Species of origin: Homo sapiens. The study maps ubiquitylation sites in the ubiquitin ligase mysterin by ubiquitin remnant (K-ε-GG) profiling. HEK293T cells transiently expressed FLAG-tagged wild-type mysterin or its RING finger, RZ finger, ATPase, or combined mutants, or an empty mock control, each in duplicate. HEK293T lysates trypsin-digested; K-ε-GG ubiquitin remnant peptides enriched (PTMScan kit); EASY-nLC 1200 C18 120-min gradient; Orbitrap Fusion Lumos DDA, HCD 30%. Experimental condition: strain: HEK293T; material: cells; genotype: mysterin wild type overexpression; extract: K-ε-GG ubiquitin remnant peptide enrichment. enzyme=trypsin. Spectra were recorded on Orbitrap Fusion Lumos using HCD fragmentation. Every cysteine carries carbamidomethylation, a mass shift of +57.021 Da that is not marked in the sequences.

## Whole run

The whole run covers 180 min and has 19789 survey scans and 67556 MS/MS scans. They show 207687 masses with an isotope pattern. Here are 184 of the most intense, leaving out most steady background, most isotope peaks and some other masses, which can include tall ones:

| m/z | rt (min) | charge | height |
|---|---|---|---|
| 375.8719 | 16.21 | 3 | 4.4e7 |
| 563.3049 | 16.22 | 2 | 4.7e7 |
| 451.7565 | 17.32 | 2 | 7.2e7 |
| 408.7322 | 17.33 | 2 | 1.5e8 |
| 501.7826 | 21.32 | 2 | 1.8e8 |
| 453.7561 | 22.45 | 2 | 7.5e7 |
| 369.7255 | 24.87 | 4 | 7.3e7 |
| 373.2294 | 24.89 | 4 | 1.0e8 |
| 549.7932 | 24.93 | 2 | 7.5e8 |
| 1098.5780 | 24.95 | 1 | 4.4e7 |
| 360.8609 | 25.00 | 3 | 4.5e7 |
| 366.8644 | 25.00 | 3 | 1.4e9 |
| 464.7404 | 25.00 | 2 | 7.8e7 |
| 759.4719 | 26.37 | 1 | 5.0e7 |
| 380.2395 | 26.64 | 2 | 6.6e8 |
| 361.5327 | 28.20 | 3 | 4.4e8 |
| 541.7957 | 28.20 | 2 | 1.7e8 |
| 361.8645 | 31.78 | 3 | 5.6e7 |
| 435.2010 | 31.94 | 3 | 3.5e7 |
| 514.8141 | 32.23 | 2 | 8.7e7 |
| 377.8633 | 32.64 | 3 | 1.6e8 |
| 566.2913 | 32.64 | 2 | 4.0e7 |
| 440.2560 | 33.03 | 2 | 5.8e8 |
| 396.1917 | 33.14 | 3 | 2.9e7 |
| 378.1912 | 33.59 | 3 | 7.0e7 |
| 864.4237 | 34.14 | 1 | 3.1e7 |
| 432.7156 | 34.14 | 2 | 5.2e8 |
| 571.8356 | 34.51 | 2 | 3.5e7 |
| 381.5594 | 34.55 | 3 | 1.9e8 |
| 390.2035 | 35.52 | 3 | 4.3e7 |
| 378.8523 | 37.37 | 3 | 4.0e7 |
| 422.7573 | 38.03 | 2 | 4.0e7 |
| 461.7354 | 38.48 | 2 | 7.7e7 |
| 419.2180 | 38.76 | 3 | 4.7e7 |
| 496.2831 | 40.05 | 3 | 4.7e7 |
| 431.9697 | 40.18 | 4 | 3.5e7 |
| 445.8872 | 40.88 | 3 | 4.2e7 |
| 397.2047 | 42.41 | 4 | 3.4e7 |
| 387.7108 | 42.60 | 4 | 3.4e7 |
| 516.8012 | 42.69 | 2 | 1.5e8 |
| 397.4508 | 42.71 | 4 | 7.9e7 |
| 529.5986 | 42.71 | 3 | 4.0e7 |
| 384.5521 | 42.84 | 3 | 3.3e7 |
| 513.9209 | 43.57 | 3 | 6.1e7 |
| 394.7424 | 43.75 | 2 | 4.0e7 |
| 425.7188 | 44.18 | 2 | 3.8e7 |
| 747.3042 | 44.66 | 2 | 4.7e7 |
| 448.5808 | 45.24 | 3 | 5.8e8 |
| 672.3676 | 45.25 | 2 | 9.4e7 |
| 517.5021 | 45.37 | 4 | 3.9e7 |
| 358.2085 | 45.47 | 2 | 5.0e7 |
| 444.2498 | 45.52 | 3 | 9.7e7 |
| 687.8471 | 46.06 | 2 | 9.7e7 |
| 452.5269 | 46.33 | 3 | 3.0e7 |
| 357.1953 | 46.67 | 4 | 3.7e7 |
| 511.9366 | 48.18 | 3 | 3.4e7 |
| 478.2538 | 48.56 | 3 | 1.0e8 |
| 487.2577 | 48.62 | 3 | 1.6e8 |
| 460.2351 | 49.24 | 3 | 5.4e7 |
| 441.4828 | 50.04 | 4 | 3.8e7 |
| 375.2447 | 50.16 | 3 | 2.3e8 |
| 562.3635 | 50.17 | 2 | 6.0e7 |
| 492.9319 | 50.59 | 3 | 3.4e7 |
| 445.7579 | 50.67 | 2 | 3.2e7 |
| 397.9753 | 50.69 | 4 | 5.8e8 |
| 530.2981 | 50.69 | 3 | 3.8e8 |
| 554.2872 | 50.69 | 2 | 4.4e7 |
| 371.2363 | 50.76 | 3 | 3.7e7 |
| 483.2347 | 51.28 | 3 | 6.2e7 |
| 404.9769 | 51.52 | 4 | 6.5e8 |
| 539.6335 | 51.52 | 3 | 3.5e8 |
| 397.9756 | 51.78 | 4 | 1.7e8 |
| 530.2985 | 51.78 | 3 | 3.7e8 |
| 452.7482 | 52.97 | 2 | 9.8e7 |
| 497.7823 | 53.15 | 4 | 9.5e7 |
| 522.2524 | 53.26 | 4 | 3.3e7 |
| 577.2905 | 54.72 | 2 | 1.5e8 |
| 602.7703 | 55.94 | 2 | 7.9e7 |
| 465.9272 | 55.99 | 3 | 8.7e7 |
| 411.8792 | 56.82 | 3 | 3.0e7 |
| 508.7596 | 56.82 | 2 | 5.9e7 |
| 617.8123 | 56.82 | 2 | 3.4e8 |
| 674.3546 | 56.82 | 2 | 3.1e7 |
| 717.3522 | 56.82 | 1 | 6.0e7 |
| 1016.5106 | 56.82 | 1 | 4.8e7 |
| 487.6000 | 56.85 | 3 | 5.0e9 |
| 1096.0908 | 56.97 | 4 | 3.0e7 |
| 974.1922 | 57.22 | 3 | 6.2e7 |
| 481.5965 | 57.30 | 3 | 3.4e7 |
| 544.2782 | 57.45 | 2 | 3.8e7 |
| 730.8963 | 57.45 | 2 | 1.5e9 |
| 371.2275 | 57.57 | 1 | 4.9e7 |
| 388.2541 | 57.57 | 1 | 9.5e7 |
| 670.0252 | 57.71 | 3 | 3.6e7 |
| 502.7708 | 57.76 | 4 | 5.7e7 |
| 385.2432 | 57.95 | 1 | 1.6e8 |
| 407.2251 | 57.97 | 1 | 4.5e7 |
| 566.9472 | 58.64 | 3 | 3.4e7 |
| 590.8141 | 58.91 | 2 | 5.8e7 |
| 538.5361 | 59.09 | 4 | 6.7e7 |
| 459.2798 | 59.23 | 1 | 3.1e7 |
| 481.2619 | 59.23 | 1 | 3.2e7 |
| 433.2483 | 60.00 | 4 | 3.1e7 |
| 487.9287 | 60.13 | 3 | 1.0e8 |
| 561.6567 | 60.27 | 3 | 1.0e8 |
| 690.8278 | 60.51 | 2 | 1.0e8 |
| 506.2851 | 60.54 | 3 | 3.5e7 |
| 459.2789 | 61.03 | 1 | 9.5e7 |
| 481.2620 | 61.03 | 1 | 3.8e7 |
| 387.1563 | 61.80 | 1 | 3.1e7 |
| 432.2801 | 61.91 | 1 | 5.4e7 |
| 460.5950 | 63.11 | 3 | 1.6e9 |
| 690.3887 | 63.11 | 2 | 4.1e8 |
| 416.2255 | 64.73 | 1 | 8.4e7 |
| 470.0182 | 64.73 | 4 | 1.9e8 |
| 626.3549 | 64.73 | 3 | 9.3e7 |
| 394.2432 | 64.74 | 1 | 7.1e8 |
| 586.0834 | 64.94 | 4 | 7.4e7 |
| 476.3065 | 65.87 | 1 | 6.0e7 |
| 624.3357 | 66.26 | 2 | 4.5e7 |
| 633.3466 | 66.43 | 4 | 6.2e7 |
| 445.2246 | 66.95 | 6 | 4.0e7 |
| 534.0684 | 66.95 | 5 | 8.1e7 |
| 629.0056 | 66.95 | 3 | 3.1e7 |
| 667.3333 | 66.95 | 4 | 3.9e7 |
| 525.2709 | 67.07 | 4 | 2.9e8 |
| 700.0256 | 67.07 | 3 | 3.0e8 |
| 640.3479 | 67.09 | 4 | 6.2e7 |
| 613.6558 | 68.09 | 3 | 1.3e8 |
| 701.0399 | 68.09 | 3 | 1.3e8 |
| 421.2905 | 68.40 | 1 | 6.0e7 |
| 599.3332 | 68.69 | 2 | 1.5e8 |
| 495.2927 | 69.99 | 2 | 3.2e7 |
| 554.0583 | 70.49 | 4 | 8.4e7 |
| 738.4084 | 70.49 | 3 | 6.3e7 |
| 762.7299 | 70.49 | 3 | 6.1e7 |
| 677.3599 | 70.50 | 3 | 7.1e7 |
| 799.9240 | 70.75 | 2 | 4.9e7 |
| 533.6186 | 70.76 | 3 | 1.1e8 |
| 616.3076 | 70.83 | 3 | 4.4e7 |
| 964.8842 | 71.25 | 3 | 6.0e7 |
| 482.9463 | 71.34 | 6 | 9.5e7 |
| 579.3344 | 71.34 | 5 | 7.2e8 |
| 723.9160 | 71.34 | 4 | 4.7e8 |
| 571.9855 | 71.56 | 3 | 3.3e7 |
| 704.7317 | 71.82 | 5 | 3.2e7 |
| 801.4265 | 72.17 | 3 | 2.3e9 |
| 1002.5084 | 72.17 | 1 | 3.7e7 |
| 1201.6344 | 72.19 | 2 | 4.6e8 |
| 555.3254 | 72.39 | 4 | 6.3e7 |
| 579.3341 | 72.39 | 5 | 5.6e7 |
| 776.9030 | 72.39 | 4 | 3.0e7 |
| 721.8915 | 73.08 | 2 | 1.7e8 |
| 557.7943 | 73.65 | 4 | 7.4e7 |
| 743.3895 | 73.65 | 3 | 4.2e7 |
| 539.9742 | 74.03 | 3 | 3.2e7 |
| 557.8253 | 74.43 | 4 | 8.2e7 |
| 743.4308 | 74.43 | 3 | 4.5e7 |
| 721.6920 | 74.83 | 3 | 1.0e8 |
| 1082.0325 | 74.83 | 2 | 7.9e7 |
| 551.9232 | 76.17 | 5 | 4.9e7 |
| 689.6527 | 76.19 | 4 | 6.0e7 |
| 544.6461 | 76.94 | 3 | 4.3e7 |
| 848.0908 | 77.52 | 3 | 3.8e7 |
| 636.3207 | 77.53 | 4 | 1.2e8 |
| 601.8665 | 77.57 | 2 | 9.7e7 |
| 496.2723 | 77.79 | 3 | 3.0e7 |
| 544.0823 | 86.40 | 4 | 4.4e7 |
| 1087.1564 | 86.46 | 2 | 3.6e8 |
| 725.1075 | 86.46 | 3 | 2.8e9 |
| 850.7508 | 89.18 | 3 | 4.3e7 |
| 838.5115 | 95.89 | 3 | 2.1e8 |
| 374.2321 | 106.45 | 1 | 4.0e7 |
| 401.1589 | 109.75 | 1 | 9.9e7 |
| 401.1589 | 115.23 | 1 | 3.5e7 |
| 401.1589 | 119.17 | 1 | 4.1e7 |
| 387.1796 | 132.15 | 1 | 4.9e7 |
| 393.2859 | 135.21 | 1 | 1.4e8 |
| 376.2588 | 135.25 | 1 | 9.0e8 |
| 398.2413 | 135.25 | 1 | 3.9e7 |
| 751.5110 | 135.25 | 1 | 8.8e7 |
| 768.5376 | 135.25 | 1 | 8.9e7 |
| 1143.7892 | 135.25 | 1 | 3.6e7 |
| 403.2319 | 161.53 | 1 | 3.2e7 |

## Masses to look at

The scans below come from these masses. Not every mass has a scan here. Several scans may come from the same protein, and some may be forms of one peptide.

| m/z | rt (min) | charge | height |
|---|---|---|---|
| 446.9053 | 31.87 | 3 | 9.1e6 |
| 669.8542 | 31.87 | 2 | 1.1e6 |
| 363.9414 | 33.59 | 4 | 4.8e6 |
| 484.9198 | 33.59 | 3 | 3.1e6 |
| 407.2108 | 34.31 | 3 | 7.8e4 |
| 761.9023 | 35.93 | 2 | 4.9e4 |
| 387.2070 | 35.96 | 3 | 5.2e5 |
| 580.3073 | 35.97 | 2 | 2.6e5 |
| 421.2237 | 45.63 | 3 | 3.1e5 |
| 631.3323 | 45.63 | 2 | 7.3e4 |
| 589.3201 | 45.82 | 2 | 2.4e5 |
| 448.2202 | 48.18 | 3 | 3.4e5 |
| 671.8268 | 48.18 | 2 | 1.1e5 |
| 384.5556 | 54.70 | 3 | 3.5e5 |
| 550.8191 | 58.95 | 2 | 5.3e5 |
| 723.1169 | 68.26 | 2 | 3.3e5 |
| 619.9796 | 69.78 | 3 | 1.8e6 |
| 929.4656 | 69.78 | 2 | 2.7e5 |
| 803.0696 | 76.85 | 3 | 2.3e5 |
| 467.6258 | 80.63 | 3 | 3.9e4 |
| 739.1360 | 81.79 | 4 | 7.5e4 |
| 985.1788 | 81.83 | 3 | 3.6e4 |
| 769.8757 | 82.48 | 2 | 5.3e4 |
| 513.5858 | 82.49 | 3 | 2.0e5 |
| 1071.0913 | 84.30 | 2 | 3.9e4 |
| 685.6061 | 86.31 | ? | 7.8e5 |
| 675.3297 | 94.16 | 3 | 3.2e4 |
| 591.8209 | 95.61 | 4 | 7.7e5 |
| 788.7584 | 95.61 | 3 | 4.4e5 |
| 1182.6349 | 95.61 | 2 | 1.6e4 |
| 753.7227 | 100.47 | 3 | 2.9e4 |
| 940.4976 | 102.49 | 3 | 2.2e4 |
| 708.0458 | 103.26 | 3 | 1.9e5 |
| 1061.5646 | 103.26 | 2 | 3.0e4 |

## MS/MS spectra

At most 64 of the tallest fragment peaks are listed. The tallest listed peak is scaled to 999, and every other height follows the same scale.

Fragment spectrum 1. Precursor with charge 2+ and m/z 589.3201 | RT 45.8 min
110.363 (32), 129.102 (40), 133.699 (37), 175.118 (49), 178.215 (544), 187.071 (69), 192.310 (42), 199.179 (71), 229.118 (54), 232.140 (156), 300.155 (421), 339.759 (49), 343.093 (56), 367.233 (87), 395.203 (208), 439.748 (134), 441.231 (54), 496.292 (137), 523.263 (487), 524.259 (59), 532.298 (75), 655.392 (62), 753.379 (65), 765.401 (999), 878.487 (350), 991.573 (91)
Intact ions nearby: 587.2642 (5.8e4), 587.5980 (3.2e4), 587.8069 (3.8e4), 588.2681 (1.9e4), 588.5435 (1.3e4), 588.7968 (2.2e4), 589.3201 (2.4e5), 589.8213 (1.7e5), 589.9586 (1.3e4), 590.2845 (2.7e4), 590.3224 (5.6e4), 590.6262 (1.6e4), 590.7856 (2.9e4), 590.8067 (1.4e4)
Leading candidate: ADLIK[GG]QYGR - near certain
Protein: Inactive hydroxysteroid dehydrogenase-like protein 1 (HSDL1, Q3SXM5)
Fragment annotation: 175.118 -> y1; 187.071 -> b2; 229.118 -> internal DL; 232.140 -> y2; 300.155 -> b3; 395.203 -> y3; 439.748 -> y6++; 496.292 -> y7++; 523.263 -> y4; 765.401 -> y5; 878.487 -> y6; 991.573 -> y7

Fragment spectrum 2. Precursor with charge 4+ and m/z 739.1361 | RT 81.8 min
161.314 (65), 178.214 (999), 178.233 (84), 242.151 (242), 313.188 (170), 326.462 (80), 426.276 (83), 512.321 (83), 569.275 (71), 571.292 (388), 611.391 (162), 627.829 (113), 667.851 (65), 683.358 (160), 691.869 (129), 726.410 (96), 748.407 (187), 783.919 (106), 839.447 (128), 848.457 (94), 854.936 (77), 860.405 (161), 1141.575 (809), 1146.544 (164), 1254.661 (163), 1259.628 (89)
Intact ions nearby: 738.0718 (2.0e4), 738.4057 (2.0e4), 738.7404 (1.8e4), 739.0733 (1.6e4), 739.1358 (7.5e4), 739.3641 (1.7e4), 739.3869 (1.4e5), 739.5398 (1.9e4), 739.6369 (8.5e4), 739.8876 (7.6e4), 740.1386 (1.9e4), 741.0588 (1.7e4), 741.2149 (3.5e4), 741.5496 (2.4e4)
Leading candidate: VGK[GG]LVDSSMDIQAIQLPALQYQHER - near certain
Protein: Phospholipid-transporting ATPase ABCA3 (ABCA3, Q99758)
Fragment annotation: 242.151 -> internal IQ; 313.188 -> internal IQA; 512.321 -> b4; 569.275 -> y4; 571.292 -> y9++; 611.391 -> b5; 627.829 -> y10++; 683.358 -> y11-NH3++; 691.869 -> y11++; 726.410 -> b6; 748.407 -> y12++; 783.919 -> y13++; 839.447 -> y14-NH3++; 860.405 -> y6; 1141.575 -> y9; 1146.544 -> b10; 1254.661 -> y10; 1259.628 -> b11

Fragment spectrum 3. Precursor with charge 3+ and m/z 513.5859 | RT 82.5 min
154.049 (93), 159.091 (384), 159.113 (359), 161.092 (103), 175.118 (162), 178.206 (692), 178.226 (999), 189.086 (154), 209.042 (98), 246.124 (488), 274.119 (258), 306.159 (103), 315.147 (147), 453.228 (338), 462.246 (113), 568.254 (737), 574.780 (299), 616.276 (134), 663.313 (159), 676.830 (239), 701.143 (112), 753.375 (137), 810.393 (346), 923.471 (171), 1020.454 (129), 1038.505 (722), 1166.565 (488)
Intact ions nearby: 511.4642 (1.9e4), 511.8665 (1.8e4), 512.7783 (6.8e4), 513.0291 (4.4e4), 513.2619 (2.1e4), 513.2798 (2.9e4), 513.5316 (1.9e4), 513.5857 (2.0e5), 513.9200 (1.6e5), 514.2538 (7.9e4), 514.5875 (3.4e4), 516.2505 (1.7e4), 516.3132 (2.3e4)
Leading candidate: VSWQDLK[GG]DFMR - near certain
Protein: Serine/arginine-rich splicing factor 5 (SRSF5, Q13243)
Fragment annotation: 159.091 -> Imm-W; 159.113 -> a2; 175.118 -> y1; 246.124 -> internal SW-CO; 274.119 -> internal SW; 306.159 -> y2; 315.147 -> internal WQ; 453.228 -> y3; 462.246 -> y6++; 568.254 -> y4; 574.780 -> y8-H2O++; 616.276 -> b5; 676.830 -> y9++; 810.393 -> y5; 923.471 -> y6; 1038.505 -> y7; 1166.565 -> y8

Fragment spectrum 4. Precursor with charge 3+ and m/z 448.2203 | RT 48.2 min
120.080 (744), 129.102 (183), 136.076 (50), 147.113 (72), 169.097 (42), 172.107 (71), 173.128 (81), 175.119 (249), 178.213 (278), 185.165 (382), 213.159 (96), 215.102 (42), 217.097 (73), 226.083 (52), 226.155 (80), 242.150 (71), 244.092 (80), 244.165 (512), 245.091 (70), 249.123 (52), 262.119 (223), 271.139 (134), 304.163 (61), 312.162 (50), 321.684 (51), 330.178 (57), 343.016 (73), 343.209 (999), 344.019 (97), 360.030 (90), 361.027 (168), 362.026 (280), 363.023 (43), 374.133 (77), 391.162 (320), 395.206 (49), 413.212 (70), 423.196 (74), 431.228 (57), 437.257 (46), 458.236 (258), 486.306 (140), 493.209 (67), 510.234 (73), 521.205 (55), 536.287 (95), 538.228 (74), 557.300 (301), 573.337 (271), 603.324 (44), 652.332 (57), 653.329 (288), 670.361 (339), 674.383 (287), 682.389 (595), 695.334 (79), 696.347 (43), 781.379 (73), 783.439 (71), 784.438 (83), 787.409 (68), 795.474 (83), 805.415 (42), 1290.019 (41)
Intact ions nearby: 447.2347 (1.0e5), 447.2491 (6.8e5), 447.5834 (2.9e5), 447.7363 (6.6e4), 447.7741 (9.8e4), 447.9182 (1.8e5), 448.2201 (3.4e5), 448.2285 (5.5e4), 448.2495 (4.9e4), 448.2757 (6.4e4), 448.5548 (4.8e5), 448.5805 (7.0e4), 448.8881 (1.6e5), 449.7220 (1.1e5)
Leading candidate: FNEFMTSK[GG]PK - near certain
Protein: Formin-binding protein 1 (FNBP1, Q96RU3)
Fragment annotation: 120.080 -> Imm-F; 129.102 -> y1-H2O; 147.113 -> y1; 226.155 -> y2-H2O; 244.165 -> y2; 245.091 -> b2-NH3; 262.119 -> b2; 374.133 -> b3-NH3; 391.162 -> b3; 413.212 -> internal TSK[GG]-H2O; 431.228 -> internal TSK[GG]; 486.306 -> y3; 510.234 -> a4; 521.205 -> b4-NH3; 538.228 -> b4; 573.337 -> y4; 674.383 -> y5; 787.409 -> y6-H2O; 805.415 -> y6

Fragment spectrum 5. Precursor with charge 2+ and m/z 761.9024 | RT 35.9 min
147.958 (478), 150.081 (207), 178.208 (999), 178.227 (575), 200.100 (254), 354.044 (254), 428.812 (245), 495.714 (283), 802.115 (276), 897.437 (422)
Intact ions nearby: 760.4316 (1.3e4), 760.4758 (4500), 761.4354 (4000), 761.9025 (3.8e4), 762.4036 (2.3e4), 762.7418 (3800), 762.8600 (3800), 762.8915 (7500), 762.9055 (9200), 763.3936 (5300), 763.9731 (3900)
Leading candidate: AQLAK[GG]AEDGHAVAK - toss-up
Protein: Lamin-B2 (LMNB2, Q03252), if the peptide is right
Fragment annotation: 200.100 -> b2; 897.437 -> y9

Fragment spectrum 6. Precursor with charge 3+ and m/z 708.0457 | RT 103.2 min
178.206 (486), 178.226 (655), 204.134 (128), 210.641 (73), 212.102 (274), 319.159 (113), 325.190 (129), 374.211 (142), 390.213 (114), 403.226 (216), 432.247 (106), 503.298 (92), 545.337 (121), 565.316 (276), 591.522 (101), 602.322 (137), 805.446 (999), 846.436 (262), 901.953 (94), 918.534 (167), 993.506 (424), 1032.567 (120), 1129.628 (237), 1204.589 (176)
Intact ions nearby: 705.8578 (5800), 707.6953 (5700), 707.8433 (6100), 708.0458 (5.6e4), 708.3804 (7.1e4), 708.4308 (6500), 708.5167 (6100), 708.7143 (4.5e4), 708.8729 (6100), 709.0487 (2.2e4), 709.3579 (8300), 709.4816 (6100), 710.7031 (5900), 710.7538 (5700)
Leading candidate: FK[GG]LDLDFPNLPYLLDGK - near certain
Protein: Glutathione S-transferase Mu 3 (GSTM3, P21266)
Fragment annotation: 204.134 -> y2; 212.102 -> internal PN; 319.159 -> y3; 325.190 -> internal PNL; 390.213 -> b2; 403.226 -> y7++; 432.247 -> y4; 503.298 -> b3; 545.337 -> y5; 565.316 -> y10++; 602.322 -> internal PYLLD; 805.446 -> y7; 846.436 -> b6; 918.534 -> y8; 993.506 -> b7; 1032.567 -> y9; 1129.628 -> y10; 1204.589 -> b9

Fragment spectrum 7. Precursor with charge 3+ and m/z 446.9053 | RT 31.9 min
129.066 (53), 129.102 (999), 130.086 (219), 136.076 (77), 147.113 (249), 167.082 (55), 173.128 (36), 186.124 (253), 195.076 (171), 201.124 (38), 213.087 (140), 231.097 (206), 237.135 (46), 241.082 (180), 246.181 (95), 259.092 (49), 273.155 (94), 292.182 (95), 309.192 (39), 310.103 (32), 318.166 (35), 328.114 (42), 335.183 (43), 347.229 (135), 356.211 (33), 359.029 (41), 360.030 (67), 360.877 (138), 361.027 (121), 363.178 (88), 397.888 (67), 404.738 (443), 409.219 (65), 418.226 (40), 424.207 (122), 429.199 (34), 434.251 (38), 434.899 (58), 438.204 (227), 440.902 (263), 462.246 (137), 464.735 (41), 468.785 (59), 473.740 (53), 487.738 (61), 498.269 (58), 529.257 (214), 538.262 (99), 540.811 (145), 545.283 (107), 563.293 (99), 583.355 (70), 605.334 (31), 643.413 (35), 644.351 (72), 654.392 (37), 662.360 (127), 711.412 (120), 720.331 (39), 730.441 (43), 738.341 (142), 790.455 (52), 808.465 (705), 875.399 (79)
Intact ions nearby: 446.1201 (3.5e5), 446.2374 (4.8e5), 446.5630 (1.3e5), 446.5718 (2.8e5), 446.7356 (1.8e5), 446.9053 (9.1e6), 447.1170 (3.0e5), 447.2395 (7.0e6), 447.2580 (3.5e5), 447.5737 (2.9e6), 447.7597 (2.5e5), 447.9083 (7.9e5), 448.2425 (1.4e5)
Leading candidate: EESGKPGAHVTVK - near certain
Protein: Heterogeneous nuclear ribonucleoproteins A2/B1 (HNRNPA2B1, P22626)
Fragment annotation: 129.066 -> internal GA; 129.102 -> y1-H2O; 130.086 -> y1-NH3; 147.113 -> y1; 173.128 -> internal VT-CO; 186.124 -> internal GK; 201.124 -> internal VT; 231.097 -> a2; 237.135 -> internal HV; 241.082 -> b2-H2O; 246.181 -> y2; 259.092 -> b2; 273.155 -> internal SGK; 292.182 -> y5++; 328.114 -> b3-H2O; 347.229 -> y3; 356.211 -> y7++; 360.877 -> y11+++; 363.178 -> internal PGAH; 404.738 -> y8++; 409.219 -> internal AHVT; 438.204 -> b9-H2O++; 440.902 -> prec-H2O+++; 462.246 -> internal PGAHV; 468.785 -> y9++; 487.738 -> b10-H2O++; 538.262 -> b11-H2O++; 540.811 -> y11++; 563.293 -> internal PGAHVT; 583.355 -> y5; 605.334 -> y12++; 654.392 -> y6; 711.412 -> y7; 738.341 -> b8-H2O; 790.455 -> y8-H2O; 808.465 -> y8; 875.399 -> b9-H2O

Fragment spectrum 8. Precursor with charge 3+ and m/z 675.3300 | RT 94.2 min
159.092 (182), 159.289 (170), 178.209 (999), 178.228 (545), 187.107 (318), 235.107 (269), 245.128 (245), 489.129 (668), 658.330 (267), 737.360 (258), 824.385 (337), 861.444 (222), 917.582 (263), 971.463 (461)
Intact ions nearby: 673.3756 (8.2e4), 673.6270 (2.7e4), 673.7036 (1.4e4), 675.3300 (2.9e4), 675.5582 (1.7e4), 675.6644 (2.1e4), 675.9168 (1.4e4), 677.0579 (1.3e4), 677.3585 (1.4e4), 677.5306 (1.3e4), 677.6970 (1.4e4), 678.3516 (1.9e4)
Leading candidate: QFSMFLGK[GG]FSWFAGEK - toss-up
Protein: Glutathione S-transferase Mu 3 (GSTM3, P21266), if the peptide is right
Fragment annotation: 159.092 -> Imm-W; 737.360 -> y6; 824.385 -> y7; 971.463 -> y8

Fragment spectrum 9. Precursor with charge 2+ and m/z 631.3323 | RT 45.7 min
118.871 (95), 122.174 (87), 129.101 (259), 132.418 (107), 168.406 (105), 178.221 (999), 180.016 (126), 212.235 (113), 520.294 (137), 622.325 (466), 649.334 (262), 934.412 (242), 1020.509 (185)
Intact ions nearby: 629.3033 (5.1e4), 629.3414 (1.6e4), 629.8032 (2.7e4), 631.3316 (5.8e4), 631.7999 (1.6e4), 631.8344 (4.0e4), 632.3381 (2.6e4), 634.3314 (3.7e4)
Leading candidate: QLEK[GG]ETLMR - very likely
Protein: Lamin-B2 (LMNB2, Q03252)
Fragment annotation: 520.294 -> y4; 622.325 -> prec-H2O++; 649.334 -> y5; 1020.509 -> y7

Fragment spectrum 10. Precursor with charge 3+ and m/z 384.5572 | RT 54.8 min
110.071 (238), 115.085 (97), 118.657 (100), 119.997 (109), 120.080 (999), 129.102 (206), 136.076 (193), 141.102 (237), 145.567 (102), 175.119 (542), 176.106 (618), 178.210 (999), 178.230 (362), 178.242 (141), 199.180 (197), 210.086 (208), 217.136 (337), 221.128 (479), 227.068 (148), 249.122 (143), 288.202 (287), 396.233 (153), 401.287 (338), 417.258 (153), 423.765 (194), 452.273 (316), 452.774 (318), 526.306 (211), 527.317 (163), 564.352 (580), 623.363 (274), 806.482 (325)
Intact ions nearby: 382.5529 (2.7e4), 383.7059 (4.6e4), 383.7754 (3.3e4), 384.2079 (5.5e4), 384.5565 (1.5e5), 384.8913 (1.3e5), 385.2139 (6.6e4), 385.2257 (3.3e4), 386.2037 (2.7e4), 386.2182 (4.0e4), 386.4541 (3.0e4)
Leading candidate: FTPK[GG]YILR - near certain
Protein: Lamin-B2 (LMNB2, Q03252)
Fragment annotation: 120.080 -> Imm-F; 136.076 -> Imm-Y; 175.119 -> y1; 221.128 -> a2; 249.122 -> b2; 288.202 -> y2; 401.287 -> y3; 452.273 -> y6++; 452.774 -> y6++ iso1; 564.352 -> y4; 806.482 -> y5

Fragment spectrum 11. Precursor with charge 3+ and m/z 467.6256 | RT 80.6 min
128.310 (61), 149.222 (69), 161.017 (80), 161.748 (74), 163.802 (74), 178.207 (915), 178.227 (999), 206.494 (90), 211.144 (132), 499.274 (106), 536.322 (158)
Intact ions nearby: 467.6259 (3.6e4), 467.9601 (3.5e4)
Leading candidate: LPLLSVK[GG]FLTR - toss-up
Protein: Kelch-like protein 28 (KLHL28, Q9NXS3), if the peptide is right
Fragment annotation: 211.144 -> b2; 536.322 -> y4

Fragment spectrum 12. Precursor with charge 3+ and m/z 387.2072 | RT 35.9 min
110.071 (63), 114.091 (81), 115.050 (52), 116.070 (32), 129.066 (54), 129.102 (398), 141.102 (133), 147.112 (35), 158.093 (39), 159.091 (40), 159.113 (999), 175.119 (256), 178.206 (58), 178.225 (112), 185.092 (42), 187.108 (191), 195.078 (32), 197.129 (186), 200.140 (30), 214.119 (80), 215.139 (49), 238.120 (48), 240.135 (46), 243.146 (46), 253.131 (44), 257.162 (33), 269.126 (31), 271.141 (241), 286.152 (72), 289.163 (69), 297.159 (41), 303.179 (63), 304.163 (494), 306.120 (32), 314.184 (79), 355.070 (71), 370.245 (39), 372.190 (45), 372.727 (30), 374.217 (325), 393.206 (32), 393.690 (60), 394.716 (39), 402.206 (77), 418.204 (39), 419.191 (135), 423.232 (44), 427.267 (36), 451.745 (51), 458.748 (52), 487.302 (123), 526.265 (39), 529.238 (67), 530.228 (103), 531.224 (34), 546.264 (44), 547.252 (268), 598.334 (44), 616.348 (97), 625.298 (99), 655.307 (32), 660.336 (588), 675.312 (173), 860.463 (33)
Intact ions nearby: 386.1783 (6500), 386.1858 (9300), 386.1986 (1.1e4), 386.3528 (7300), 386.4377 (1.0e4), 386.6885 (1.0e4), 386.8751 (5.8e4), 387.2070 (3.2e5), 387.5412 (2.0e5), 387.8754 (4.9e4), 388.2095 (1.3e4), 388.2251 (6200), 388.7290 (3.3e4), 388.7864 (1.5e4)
Leading candidate: SVAK[GG]LQDER - near certain
Protein: Proteasome subunit alpha type-7 (PSMA7, O14818) (or a close relative)
Fragment annotation: 158.093 -> y1-NH3; 159.113 -> a2; 175.119 -> y1; 187.108 -> b2; 240.135 -> b3-H2O; 286.152 -> y2-H2O; 304.163 -> y2; 314.184 -> internal AK[GG]; 419.191 -> y3; 427.267 -> internal AK[GG]L; 451.745 -> y6++; 529.238 -> y4-H2O; 530.228 -> y4-NH3; 547.252 -> y4; 660.336 -> y5

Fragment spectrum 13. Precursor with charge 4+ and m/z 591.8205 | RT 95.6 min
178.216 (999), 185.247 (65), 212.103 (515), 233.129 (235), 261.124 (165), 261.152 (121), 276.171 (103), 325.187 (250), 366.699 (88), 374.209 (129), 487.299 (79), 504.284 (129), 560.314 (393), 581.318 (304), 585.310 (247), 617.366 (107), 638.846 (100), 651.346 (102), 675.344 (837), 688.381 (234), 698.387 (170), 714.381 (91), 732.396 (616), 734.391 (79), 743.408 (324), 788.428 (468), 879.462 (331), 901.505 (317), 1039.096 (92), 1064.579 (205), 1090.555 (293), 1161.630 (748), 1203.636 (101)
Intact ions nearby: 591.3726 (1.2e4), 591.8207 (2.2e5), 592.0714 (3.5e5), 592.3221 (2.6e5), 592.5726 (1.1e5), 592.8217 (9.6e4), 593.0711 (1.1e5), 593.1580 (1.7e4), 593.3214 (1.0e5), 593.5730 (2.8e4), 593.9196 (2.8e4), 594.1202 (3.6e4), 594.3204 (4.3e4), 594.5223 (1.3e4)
Leading candidate: FKLDLDFPNLPYLLDGK[GG]NK - near certain
Protein: Glutathione S-transferase Mu 3 (GSTM3, P21266)
Fragment annotation: 212.103 -> internal PN; 233.129 -> internal PY-CO; 261.124 -> internal PY; 261.152 -> y2; 276.171 -> b2; 325.187 -> internal PNL; 366.699 -> b6++; 374.209 -> internal LPY; 504.284 -> b4; 560.314 -> y4; 581.318 -> y9++; 617.366 -> b5; 675.344 -> y5; 698.387 -> internal PNLPYL; 714.381 -> b6-H2O; 732.396 -> b6; 734.391 -> y12-H2O++; 743.408 -> y12++; 788.428 -> y6; 879.462 -> b7; 901.505 -> y7; 1064.579 -> y8; 1090.555 -> b9; 1161.630 -> y9; 1203.636 -> b10

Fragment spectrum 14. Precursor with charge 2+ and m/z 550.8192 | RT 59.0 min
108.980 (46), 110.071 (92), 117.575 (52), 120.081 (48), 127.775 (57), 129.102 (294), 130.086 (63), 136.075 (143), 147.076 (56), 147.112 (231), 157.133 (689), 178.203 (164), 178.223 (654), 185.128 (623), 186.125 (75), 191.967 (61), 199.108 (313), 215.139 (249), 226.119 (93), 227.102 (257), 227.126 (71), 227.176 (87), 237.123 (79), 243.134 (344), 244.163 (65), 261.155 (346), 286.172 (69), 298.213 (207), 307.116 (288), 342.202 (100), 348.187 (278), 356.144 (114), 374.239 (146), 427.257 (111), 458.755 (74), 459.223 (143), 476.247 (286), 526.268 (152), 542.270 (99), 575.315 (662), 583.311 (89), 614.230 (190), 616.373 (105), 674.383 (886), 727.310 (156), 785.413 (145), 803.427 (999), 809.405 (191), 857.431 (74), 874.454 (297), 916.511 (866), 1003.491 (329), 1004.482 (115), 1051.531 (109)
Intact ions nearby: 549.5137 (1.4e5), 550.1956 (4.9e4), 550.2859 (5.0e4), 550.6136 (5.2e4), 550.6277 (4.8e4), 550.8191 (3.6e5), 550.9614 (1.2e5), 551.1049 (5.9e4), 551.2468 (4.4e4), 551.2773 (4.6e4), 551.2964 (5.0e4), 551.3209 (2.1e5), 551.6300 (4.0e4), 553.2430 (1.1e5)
Leading candidate: ALLEVVQSGGK - near certain
Protein: Proteasome subunit alpha type-7 (PSMA7, O14818) (or a close relative)
Fragment annotation: 129.102 -> y1-H2O; 130.086 -> y1-NH3; 147.112 -> y1; 157.133 -> a2; 185.128 -> b2; 186.125 -> y2-H2O; 215.139 -> internal LE-CO; 227.176 -> internal LL; 243.134 -> internal LE; 261.155 -> y3; 298.213 -> b3; 342.202 -> internal LEV; 348.187 -> y4; 427.257 -> b4; 458.755 -> y9++; 459.223 -> y5-NH3; 476.247 -> y5; 575.315 -> y6; 674.383 -> y7; 785.413 -> y8-H2O; 803.427 -> y8; 916.511 -> y9

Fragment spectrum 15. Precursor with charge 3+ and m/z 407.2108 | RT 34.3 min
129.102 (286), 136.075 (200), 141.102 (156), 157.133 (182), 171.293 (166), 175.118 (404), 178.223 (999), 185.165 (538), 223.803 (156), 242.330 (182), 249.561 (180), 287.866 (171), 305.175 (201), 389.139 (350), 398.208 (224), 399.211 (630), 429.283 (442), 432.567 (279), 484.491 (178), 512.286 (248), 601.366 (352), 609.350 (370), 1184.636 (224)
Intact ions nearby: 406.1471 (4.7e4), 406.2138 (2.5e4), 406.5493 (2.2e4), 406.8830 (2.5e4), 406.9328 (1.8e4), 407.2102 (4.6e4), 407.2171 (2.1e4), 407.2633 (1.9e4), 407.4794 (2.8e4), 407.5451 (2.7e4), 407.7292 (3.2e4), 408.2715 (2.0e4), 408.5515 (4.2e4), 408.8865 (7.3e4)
Leading candidate: [Gln->pyro-Glu]-QQK[GG]EPLSHR - near certain
Protein: Formin-binding protein 1 (FNBP1, Q96RU3)
Fragment annotation: 175.118 -> y1; 305.175 -> y5++; 399.211 -> y3; 512.286 -> y4; 609.350 -> y5

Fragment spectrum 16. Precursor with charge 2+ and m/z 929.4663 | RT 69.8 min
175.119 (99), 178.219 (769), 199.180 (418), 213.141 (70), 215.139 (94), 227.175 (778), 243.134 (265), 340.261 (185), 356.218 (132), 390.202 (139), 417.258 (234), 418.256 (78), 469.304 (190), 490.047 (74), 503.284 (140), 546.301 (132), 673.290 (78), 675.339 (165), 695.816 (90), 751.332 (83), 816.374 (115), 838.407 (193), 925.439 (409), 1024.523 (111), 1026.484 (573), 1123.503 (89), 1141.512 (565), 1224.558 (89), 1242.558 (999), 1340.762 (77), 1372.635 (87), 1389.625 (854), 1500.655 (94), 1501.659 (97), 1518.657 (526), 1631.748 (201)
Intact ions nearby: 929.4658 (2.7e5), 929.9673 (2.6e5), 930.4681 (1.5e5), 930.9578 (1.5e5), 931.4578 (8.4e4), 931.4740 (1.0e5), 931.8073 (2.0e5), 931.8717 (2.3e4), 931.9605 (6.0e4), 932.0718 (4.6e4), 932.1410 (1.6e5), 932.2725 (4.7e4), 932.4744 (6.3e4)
Leading candidate: LLLEFTDTSYEEK[GG]R - near certain
Protein: Glutathione S-transferase Mu 3 (GSTM3, P21266)
Fragment annotation: 175.119 -> y1; 199.180 -> a2; 215.139 -> internal LE-CO; 227.175 -> b2; 243.134 -> internal LE; 340.261 -> b3; 356.218 -> internal LLE; 390.202 -> internal LEF; 417.258 -> y2; 469.304 -> b4; 503.284 -> internal LLEF; 546.301 -> y3; 675.339 -> y4; 751.332 -> y11-NH3++; 816.374 -> y12++; 838.407 -> y5; 925.439 -> y6; 1026.484 -> y7; 1123.503 -> y8-H2O; 1141.512 -> y8; 1224.558 -> y9-H2O; 1242.558 -> y9; 1389.625 -> y10; 1500.655 -> y11-H2O; 1501.659 -> y11-NH3; 1518.657 -> y11; 1631.748 -> y12

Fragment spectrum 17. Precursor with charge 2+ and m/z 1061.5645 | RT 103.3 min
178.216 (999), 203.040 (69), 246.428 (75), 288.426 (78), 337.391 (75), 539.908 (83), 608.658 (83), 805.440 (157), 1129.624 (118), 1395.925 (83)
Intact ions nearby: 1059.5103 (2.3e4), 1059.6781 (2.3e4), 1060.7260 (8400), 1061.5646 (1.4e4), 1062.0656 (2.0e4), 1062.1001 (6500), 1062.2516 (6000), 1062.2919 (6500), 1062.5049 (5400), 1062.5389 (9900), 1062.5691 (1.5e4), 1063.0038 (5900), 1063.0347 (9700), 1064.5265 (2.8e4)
Leading candidate: FK[GG]LDLDFPNLPYLLDGK - toss-up
Protein: Glutathione S-transferase Mu 3 (GSTM3, P21266), if the peptide is right
Fragment annotation: 805.440 -> y7; 1129.624 -> y10

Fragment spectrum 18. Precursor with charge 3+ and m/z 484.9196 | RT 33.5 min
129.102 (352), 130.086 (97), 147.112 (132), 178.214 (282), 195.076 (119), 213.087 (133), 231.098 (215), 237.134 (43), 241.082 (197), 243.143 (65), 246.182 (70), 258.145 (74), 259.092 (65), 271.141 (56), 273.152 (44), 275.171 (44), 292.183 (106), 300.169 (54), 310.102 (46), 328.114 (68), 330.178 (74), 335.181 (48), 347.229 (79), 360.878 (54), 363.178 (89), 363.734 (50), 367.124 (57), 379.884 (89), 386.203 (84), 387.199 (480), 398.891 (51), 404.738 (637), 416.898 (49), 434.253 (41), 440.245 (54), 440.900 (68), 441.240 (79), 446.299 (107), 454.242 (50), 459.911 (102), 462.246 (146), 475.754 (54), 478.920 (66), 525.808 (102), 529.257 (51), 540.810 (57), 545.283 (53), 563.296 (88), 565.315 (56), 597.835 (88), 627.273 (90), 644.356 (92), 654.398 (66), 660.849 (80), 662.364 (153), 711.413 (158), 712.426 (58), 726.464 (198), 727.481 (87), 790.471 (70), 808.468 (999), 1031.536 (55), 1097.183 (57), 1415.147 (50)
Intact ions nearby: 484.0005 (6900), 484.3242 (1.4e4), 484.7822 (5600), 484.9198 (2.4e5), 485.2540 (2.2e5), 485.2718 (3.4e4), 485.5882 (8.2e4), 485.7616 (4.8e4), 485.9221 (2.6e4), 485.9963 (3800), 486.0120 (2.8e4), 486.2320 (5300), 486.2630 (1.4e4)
Compared with scan 7, the neutral mass is about 114.04 Da heavier. Recurring here: that scan's y1, y2, y3, y5++, y6, y7, y8 and y8++. Shifted by that mass, divided by the ion's charge: that scan's y9++ to 525.808, y11++ to 597.835, y11+++ to 398.891, y12++ to 662.364.
Leading candidate: EESGK[GG]PGAHVTVK - near certain
Protein: Heterogeneous nuclear ribonucleoproteins A2/B1 (HNRNPA2B1, P22626)
Fragment annotation: 129.102 -> y1-H2O; 130.086 -> y1-NH3; 147.112 -> y1; 231.098 -> a2; 237.134 -> internal HV; 241.082 -> b2-H2O; 246.182 -> y2; 259.092 -> b2; 292.183 -> y5++; 300.169 -> internal GK[GG]; 328.114 -> b3-H2O; 347.229 -> y3; 363.178 -> internal PGAH; 387.199 -> internal SGK[GG]; 398.891 -> y11+++; 404.738 -> y8++; 446.299 -> y4; 454.242 -> internal GK[GG]PG; 462.246 -> internal PGAHV; 478.920 -> prec-H2O+++; 525.808 -> y9++; 563.296 -> internal PGAHVT; 597.835 -> y11++; 627.273 -> b5-H2O; 654.398 -> y6; 662.364 -> y12++; 711.413 -> y7; 808.468 -> y8

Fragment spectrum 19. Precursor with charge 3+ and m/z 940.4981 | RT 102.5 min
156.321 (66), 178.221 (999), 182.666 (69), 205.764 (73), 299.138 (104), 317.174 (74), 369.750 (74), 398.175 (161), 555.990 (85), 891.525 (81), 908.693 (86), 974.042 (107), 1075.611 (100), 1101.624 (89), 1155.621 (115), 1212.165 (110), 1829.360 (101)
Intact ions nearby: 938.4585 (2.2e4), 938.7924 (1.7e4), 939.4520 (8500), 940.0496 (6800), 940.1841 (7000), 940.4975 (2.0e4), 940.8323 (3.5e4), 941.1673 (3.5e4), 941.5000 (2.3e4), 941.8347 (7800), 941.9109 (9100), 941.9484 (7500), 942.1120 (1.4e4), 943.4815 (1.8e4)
Leading candidate: VCHLCIEQQQLDKPVLDK[GG]ARVR - long shot; alternatively VCHLCIEQQQLDK[GG]PVLDKARVR - long shot
These differ only in where the modification sits.
Protein: Ras-GEF domain-containing family member 1C (RASGEF1C, Q8N431), if the peptide is right
Fragment annotation (top candidate): 1075.611 -> y17++; 1155.621 -> y18++; 1212.165 -> y19++

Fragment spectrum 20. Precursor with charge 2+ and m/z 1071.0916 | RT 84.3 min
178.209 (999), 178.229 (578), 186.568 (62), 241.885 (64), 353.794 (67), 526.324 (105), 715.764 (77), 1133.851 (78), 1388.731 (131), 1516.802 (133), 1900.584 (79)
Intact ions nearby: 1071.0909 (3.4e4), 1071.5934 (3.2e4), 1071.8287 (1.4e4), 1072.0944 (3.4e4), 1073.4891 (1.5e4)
Leading candidate: ALLEVVQSGGK[GG]NIELAVMR - toss-up
Protein: Proteasome subunit alpha type-7 (PSMA7, O14818), if the peptide is right
Fragment annotation: 526.324 -> b5; 1388.731 -> y12; 1516.802 -> y13

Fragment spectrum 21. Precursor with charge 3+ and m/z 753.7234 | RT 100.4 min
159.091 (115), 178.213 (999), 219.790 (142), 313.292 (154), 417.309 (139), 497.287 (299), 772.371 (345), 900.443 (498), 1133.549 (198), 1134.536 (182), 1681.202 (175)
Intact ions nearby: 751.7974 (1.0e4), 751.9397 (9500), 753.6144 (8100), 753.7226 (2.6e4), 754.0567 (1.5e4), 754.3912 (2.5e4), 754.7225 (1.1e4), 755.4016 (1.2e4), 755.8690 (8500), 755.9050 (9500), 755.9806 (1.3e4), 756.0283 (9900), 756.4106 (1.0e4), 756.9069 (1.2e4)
Leading candidate: FHAIYWPAFLLGAGMSPPQR - toss-up
Protein: Methionine--tRNA ligase, mitochondrial (MARS2, Q96GW9), if the peptide is right
Fragment annotation: 159.091 -> Imm-W; 497.287 -> y4; 772.371 -> y7; 900.443 -> y9; 1133.549 -> b9

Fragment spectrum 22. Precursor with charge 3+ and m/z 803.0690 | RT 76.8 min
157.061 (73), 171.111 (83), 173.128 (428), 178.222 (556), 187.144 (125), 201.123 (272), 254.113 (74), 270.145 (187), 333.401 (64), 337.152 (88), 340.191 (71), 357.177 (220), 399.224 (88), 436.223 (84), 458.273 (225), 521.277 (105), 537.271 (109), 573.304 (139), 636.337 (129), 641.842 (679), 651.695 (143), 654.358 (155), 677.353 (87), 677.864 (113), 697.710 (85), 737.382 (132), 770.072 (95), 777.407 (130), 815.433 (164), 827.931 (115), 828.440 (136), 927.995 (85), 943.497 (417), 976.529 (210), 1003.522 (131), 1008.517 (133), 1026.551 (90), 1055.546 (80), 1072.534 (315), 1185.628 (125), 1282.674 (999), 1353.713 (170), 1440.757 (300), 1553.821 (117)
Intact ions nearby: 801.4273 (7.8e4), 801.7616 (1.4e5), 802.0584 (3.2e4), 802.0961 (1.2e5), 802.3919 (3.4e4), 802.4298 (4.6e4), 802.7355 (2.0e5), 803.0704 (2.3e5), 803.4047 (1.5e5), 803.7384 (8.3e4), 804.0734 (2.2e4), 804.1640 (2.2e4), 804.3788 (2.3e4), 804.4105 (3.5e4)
Leading candidate: EK[GG]RAWEASLPALSDTSQFEK - toss-up
Protein: Cilia- and flagella-associated protein 91 (CFAP91, Q7Z4T9), if the peptide is right
Fragment annotation: 641.842 -> b10++; 677.353 -> b11++; 777.407 -> b13++; 1072.534 -> b8; 1185.628 -> b9; 1282.674 -> b10; 1353.713 -> b11; 1553.821 -> b13

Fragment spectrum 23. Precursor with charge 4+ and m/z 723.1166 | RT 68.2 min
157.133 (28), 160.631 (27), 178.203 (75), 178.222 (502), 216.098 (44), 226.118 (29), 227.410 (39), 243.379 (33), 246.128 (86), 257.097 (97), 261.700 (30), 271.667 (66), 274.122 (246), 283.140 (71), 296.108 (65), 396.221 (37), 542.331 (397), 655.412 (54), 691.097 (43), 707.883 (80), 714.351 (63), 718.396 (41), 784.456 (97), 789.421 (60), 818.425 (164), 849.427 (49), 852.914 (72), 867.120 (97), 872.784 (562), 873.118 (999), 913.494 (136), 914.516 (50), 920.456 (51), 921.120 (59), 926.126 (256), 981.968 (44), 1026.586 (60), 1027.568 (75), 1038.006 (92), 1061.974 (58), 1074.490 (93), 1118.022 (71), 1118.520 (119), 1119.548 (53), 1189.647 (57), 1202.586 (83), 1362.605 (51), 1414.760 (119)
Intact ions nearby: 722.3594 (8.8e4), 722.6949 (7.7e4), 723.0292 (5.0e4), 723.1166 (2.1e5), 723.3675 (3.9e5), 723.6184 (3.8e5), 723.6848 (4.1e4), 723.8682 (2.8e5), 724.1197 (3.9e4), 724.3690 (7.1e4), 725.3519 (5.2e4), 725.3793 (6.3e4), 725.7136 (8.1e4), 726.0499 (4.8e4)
Leading candidate: LCYSSDHEK[GG]LKPQYLEELPGQLK - likely; alternatively LCYSSDHEKLK[GG]PQYLEELPGQLK - long shot
These differ only in where the modification sits.
Protein: Glutathione S-transferase Mu 3 (GSTM3, P21266)
Fragment annotation (top candidate): 226.118 -> internal PQ; 246.128 -> a2; 271.667 -> y5++; 274.122 -> b2; 283.140 -> internal PGQ; 396.221 -> internal LPGQ; 542.331 -> y5; 655.412 -> y6; 707.883 -> y12++; 784.456 -> y7; 789.421 -> y19+++; 818.425 -> y20+++; 872.784 -> y21+++; 873.118 -> y21+++ iso1; 913.494 -> y8; 926.126 -> y22+++; 1026.586 -> y9; 1118.022 -> b17++; 1118.520 -> b17++ iso1; 1189.647 -> y10; 1414.760 -> y12

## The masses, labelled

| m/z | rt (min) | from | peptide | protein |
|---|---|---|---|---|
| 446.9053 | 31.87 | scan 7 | EESGKPGAHVTVK | HNRNPA2B1 |
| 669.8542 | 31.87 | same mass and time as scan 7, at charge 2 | EESGKPGAHVTVK | HNRNPA2B1 |
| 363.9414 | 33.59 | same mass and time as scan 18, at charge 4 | EESGK[GG]PGAHVTVK | HNRNPA2B1 |
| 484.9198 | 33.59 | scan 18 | EESGK[GG]PGAHVTVK | HNRNPA2B1 |
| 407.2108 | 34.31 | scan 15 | [Gln->pyro-Glu]-QQK[GG]EPLSHR | FNBP1 |
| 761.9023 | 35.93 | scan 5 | AQLAK[GG]AEDGHAVAK (uncertain) | LMNB2, if the peptide is right |
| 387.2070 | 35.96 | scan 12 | SVAK[GG]LQDER | PSMA7 (or a close relative) |
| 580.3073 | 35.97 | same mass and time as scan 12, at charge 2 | SVAK[GG]LQDER | PSMA7 (or a close relative) |
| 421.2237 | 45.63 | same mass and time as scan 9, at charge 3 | QLEK[GG]ETLMR | LMNB2 |
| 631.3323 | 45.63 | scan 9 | QLEK[GG]ETLMR | LMNB2 |
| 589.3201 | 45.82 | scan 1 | ADLIK[GG]QYGR | HSDL1 |
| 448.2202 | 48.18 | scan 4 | FNEFMTSK[GG]PK | FNBP1 |
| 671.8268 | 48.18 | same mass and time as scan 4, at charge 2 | FNEFMTSK[GG]PK | FNBP1 |
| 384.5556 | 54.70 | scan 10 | FTPK[GG]YILR | LMNB2 |
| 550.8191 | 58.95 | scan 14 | ALLEVVQSGGK | PSMA7 (or a close relative) |
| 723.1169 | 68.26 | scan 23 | LCYSSDHEK[GG]LKPQYLEELPGQLK (site uncertain) | GSTM3 |
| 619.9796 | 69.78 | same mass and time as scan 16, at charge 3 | LLLEFTDTSYEEK[GG]R | GSTM3 |
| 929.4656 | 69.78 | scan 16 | LLLEFTDTSYEEK[GG]R | GSTM3 |
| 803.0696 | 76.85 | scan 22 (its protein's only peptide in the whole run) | EK[GG]RAWEASLPALSDTSQFEK (uncertain) | CFAP91, if the peptide is right (rests on one peptide) |
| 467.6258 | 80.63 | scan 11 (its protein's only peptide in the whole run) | LPLLSVK[GG]FLTR (uncertain) | KLHL28, if the peptide is right (rests on one peptide) |
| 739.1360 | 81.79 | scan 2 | VGK[GG]LVDSSMDIQAIQLPALQYQHER | ABCA3 |
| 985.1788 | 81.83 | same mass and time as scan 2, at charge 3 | VGK[GG]LVDSSMDIQAIQLPALQYQHER | ABCA3 |
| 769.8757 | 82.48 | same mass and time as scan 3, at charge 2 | VSWQDLK[GG]DFMR | SRSF5 |
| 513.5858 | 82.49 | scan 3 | VSWQDLK[GG]DFMR | SRSF5 |
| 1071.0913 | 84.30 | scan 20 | ALLEVVQSGGK[GG]NIELAVMR (uncertain) | PSMA7, if the peptide is right |
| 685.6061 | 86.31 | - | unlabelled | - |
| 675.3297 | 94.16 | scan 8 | QFSMFLGK[GG]FSWFAGEK (uncertain) | GSTM3, if the peptide is right |
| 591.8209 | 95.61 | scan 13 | FKLDLDFPNLPYLLDGK[GG]NK | GSTM3 |
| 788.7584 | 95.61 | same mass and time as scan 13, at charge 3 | FKLDLDFPNLPYLLDGK[GG]NK | GSTM3 |
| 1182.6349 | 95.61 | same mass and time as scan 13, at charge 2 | FKLDLDFPNLPYLLDGK[GG]NK | GSTM3 |
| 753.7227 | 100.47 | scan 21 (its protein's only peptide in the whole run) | FHAIYWPAFLLGAGMSPPQR (uncertain) | MARS2, if the peptide is right (rests on one peptide) |
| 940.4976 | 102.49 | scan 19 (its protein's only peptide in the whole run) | VCHLCIEQQQLDKPVLDK[GG]ARVR (only a guess) | RASGEF1C, if the peptide is right (rests on one peptide) |
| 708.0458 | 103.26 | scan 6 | FK[GG]LDLDFPNLPYLLDGK | GSTM3 |
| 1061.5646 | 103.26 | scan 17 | FK[GG]LDLDFPNLPYLLDGK (uncertain) | GSTM3, if the peptide is right |

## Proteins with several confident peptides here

- Scans 4 and 15: 2 peptides of Formin-binding protein 1 (FNBP1, Q96RU3). These scans cover residues 362-380 of its 617 residues.
- Scans 6, 13, 16 and 23: 4 peptides of Glutathione S-transferase Mu 3 (GSTM3, P21266). These scans cover residues 23-36, 55-73 and 118-140 of its 225 residues. Scans 8 and 17 may belong here too.
- Scans 9 and 10: 2 peptides of Lamin-B2 (LMNB2, Q03252). These scans cover residues 197-205 and 517-524 of its 620 residues. Scan 5 may belong here too.
- Scans 12 and 14: 2 peptides of Proteasome subunit alpha type-7 (PSMA7, O14818). These scans cover residues 49-57 and 194-204 of its 248 residues. Each could also come from a close relative. Scan 20 may belong here too.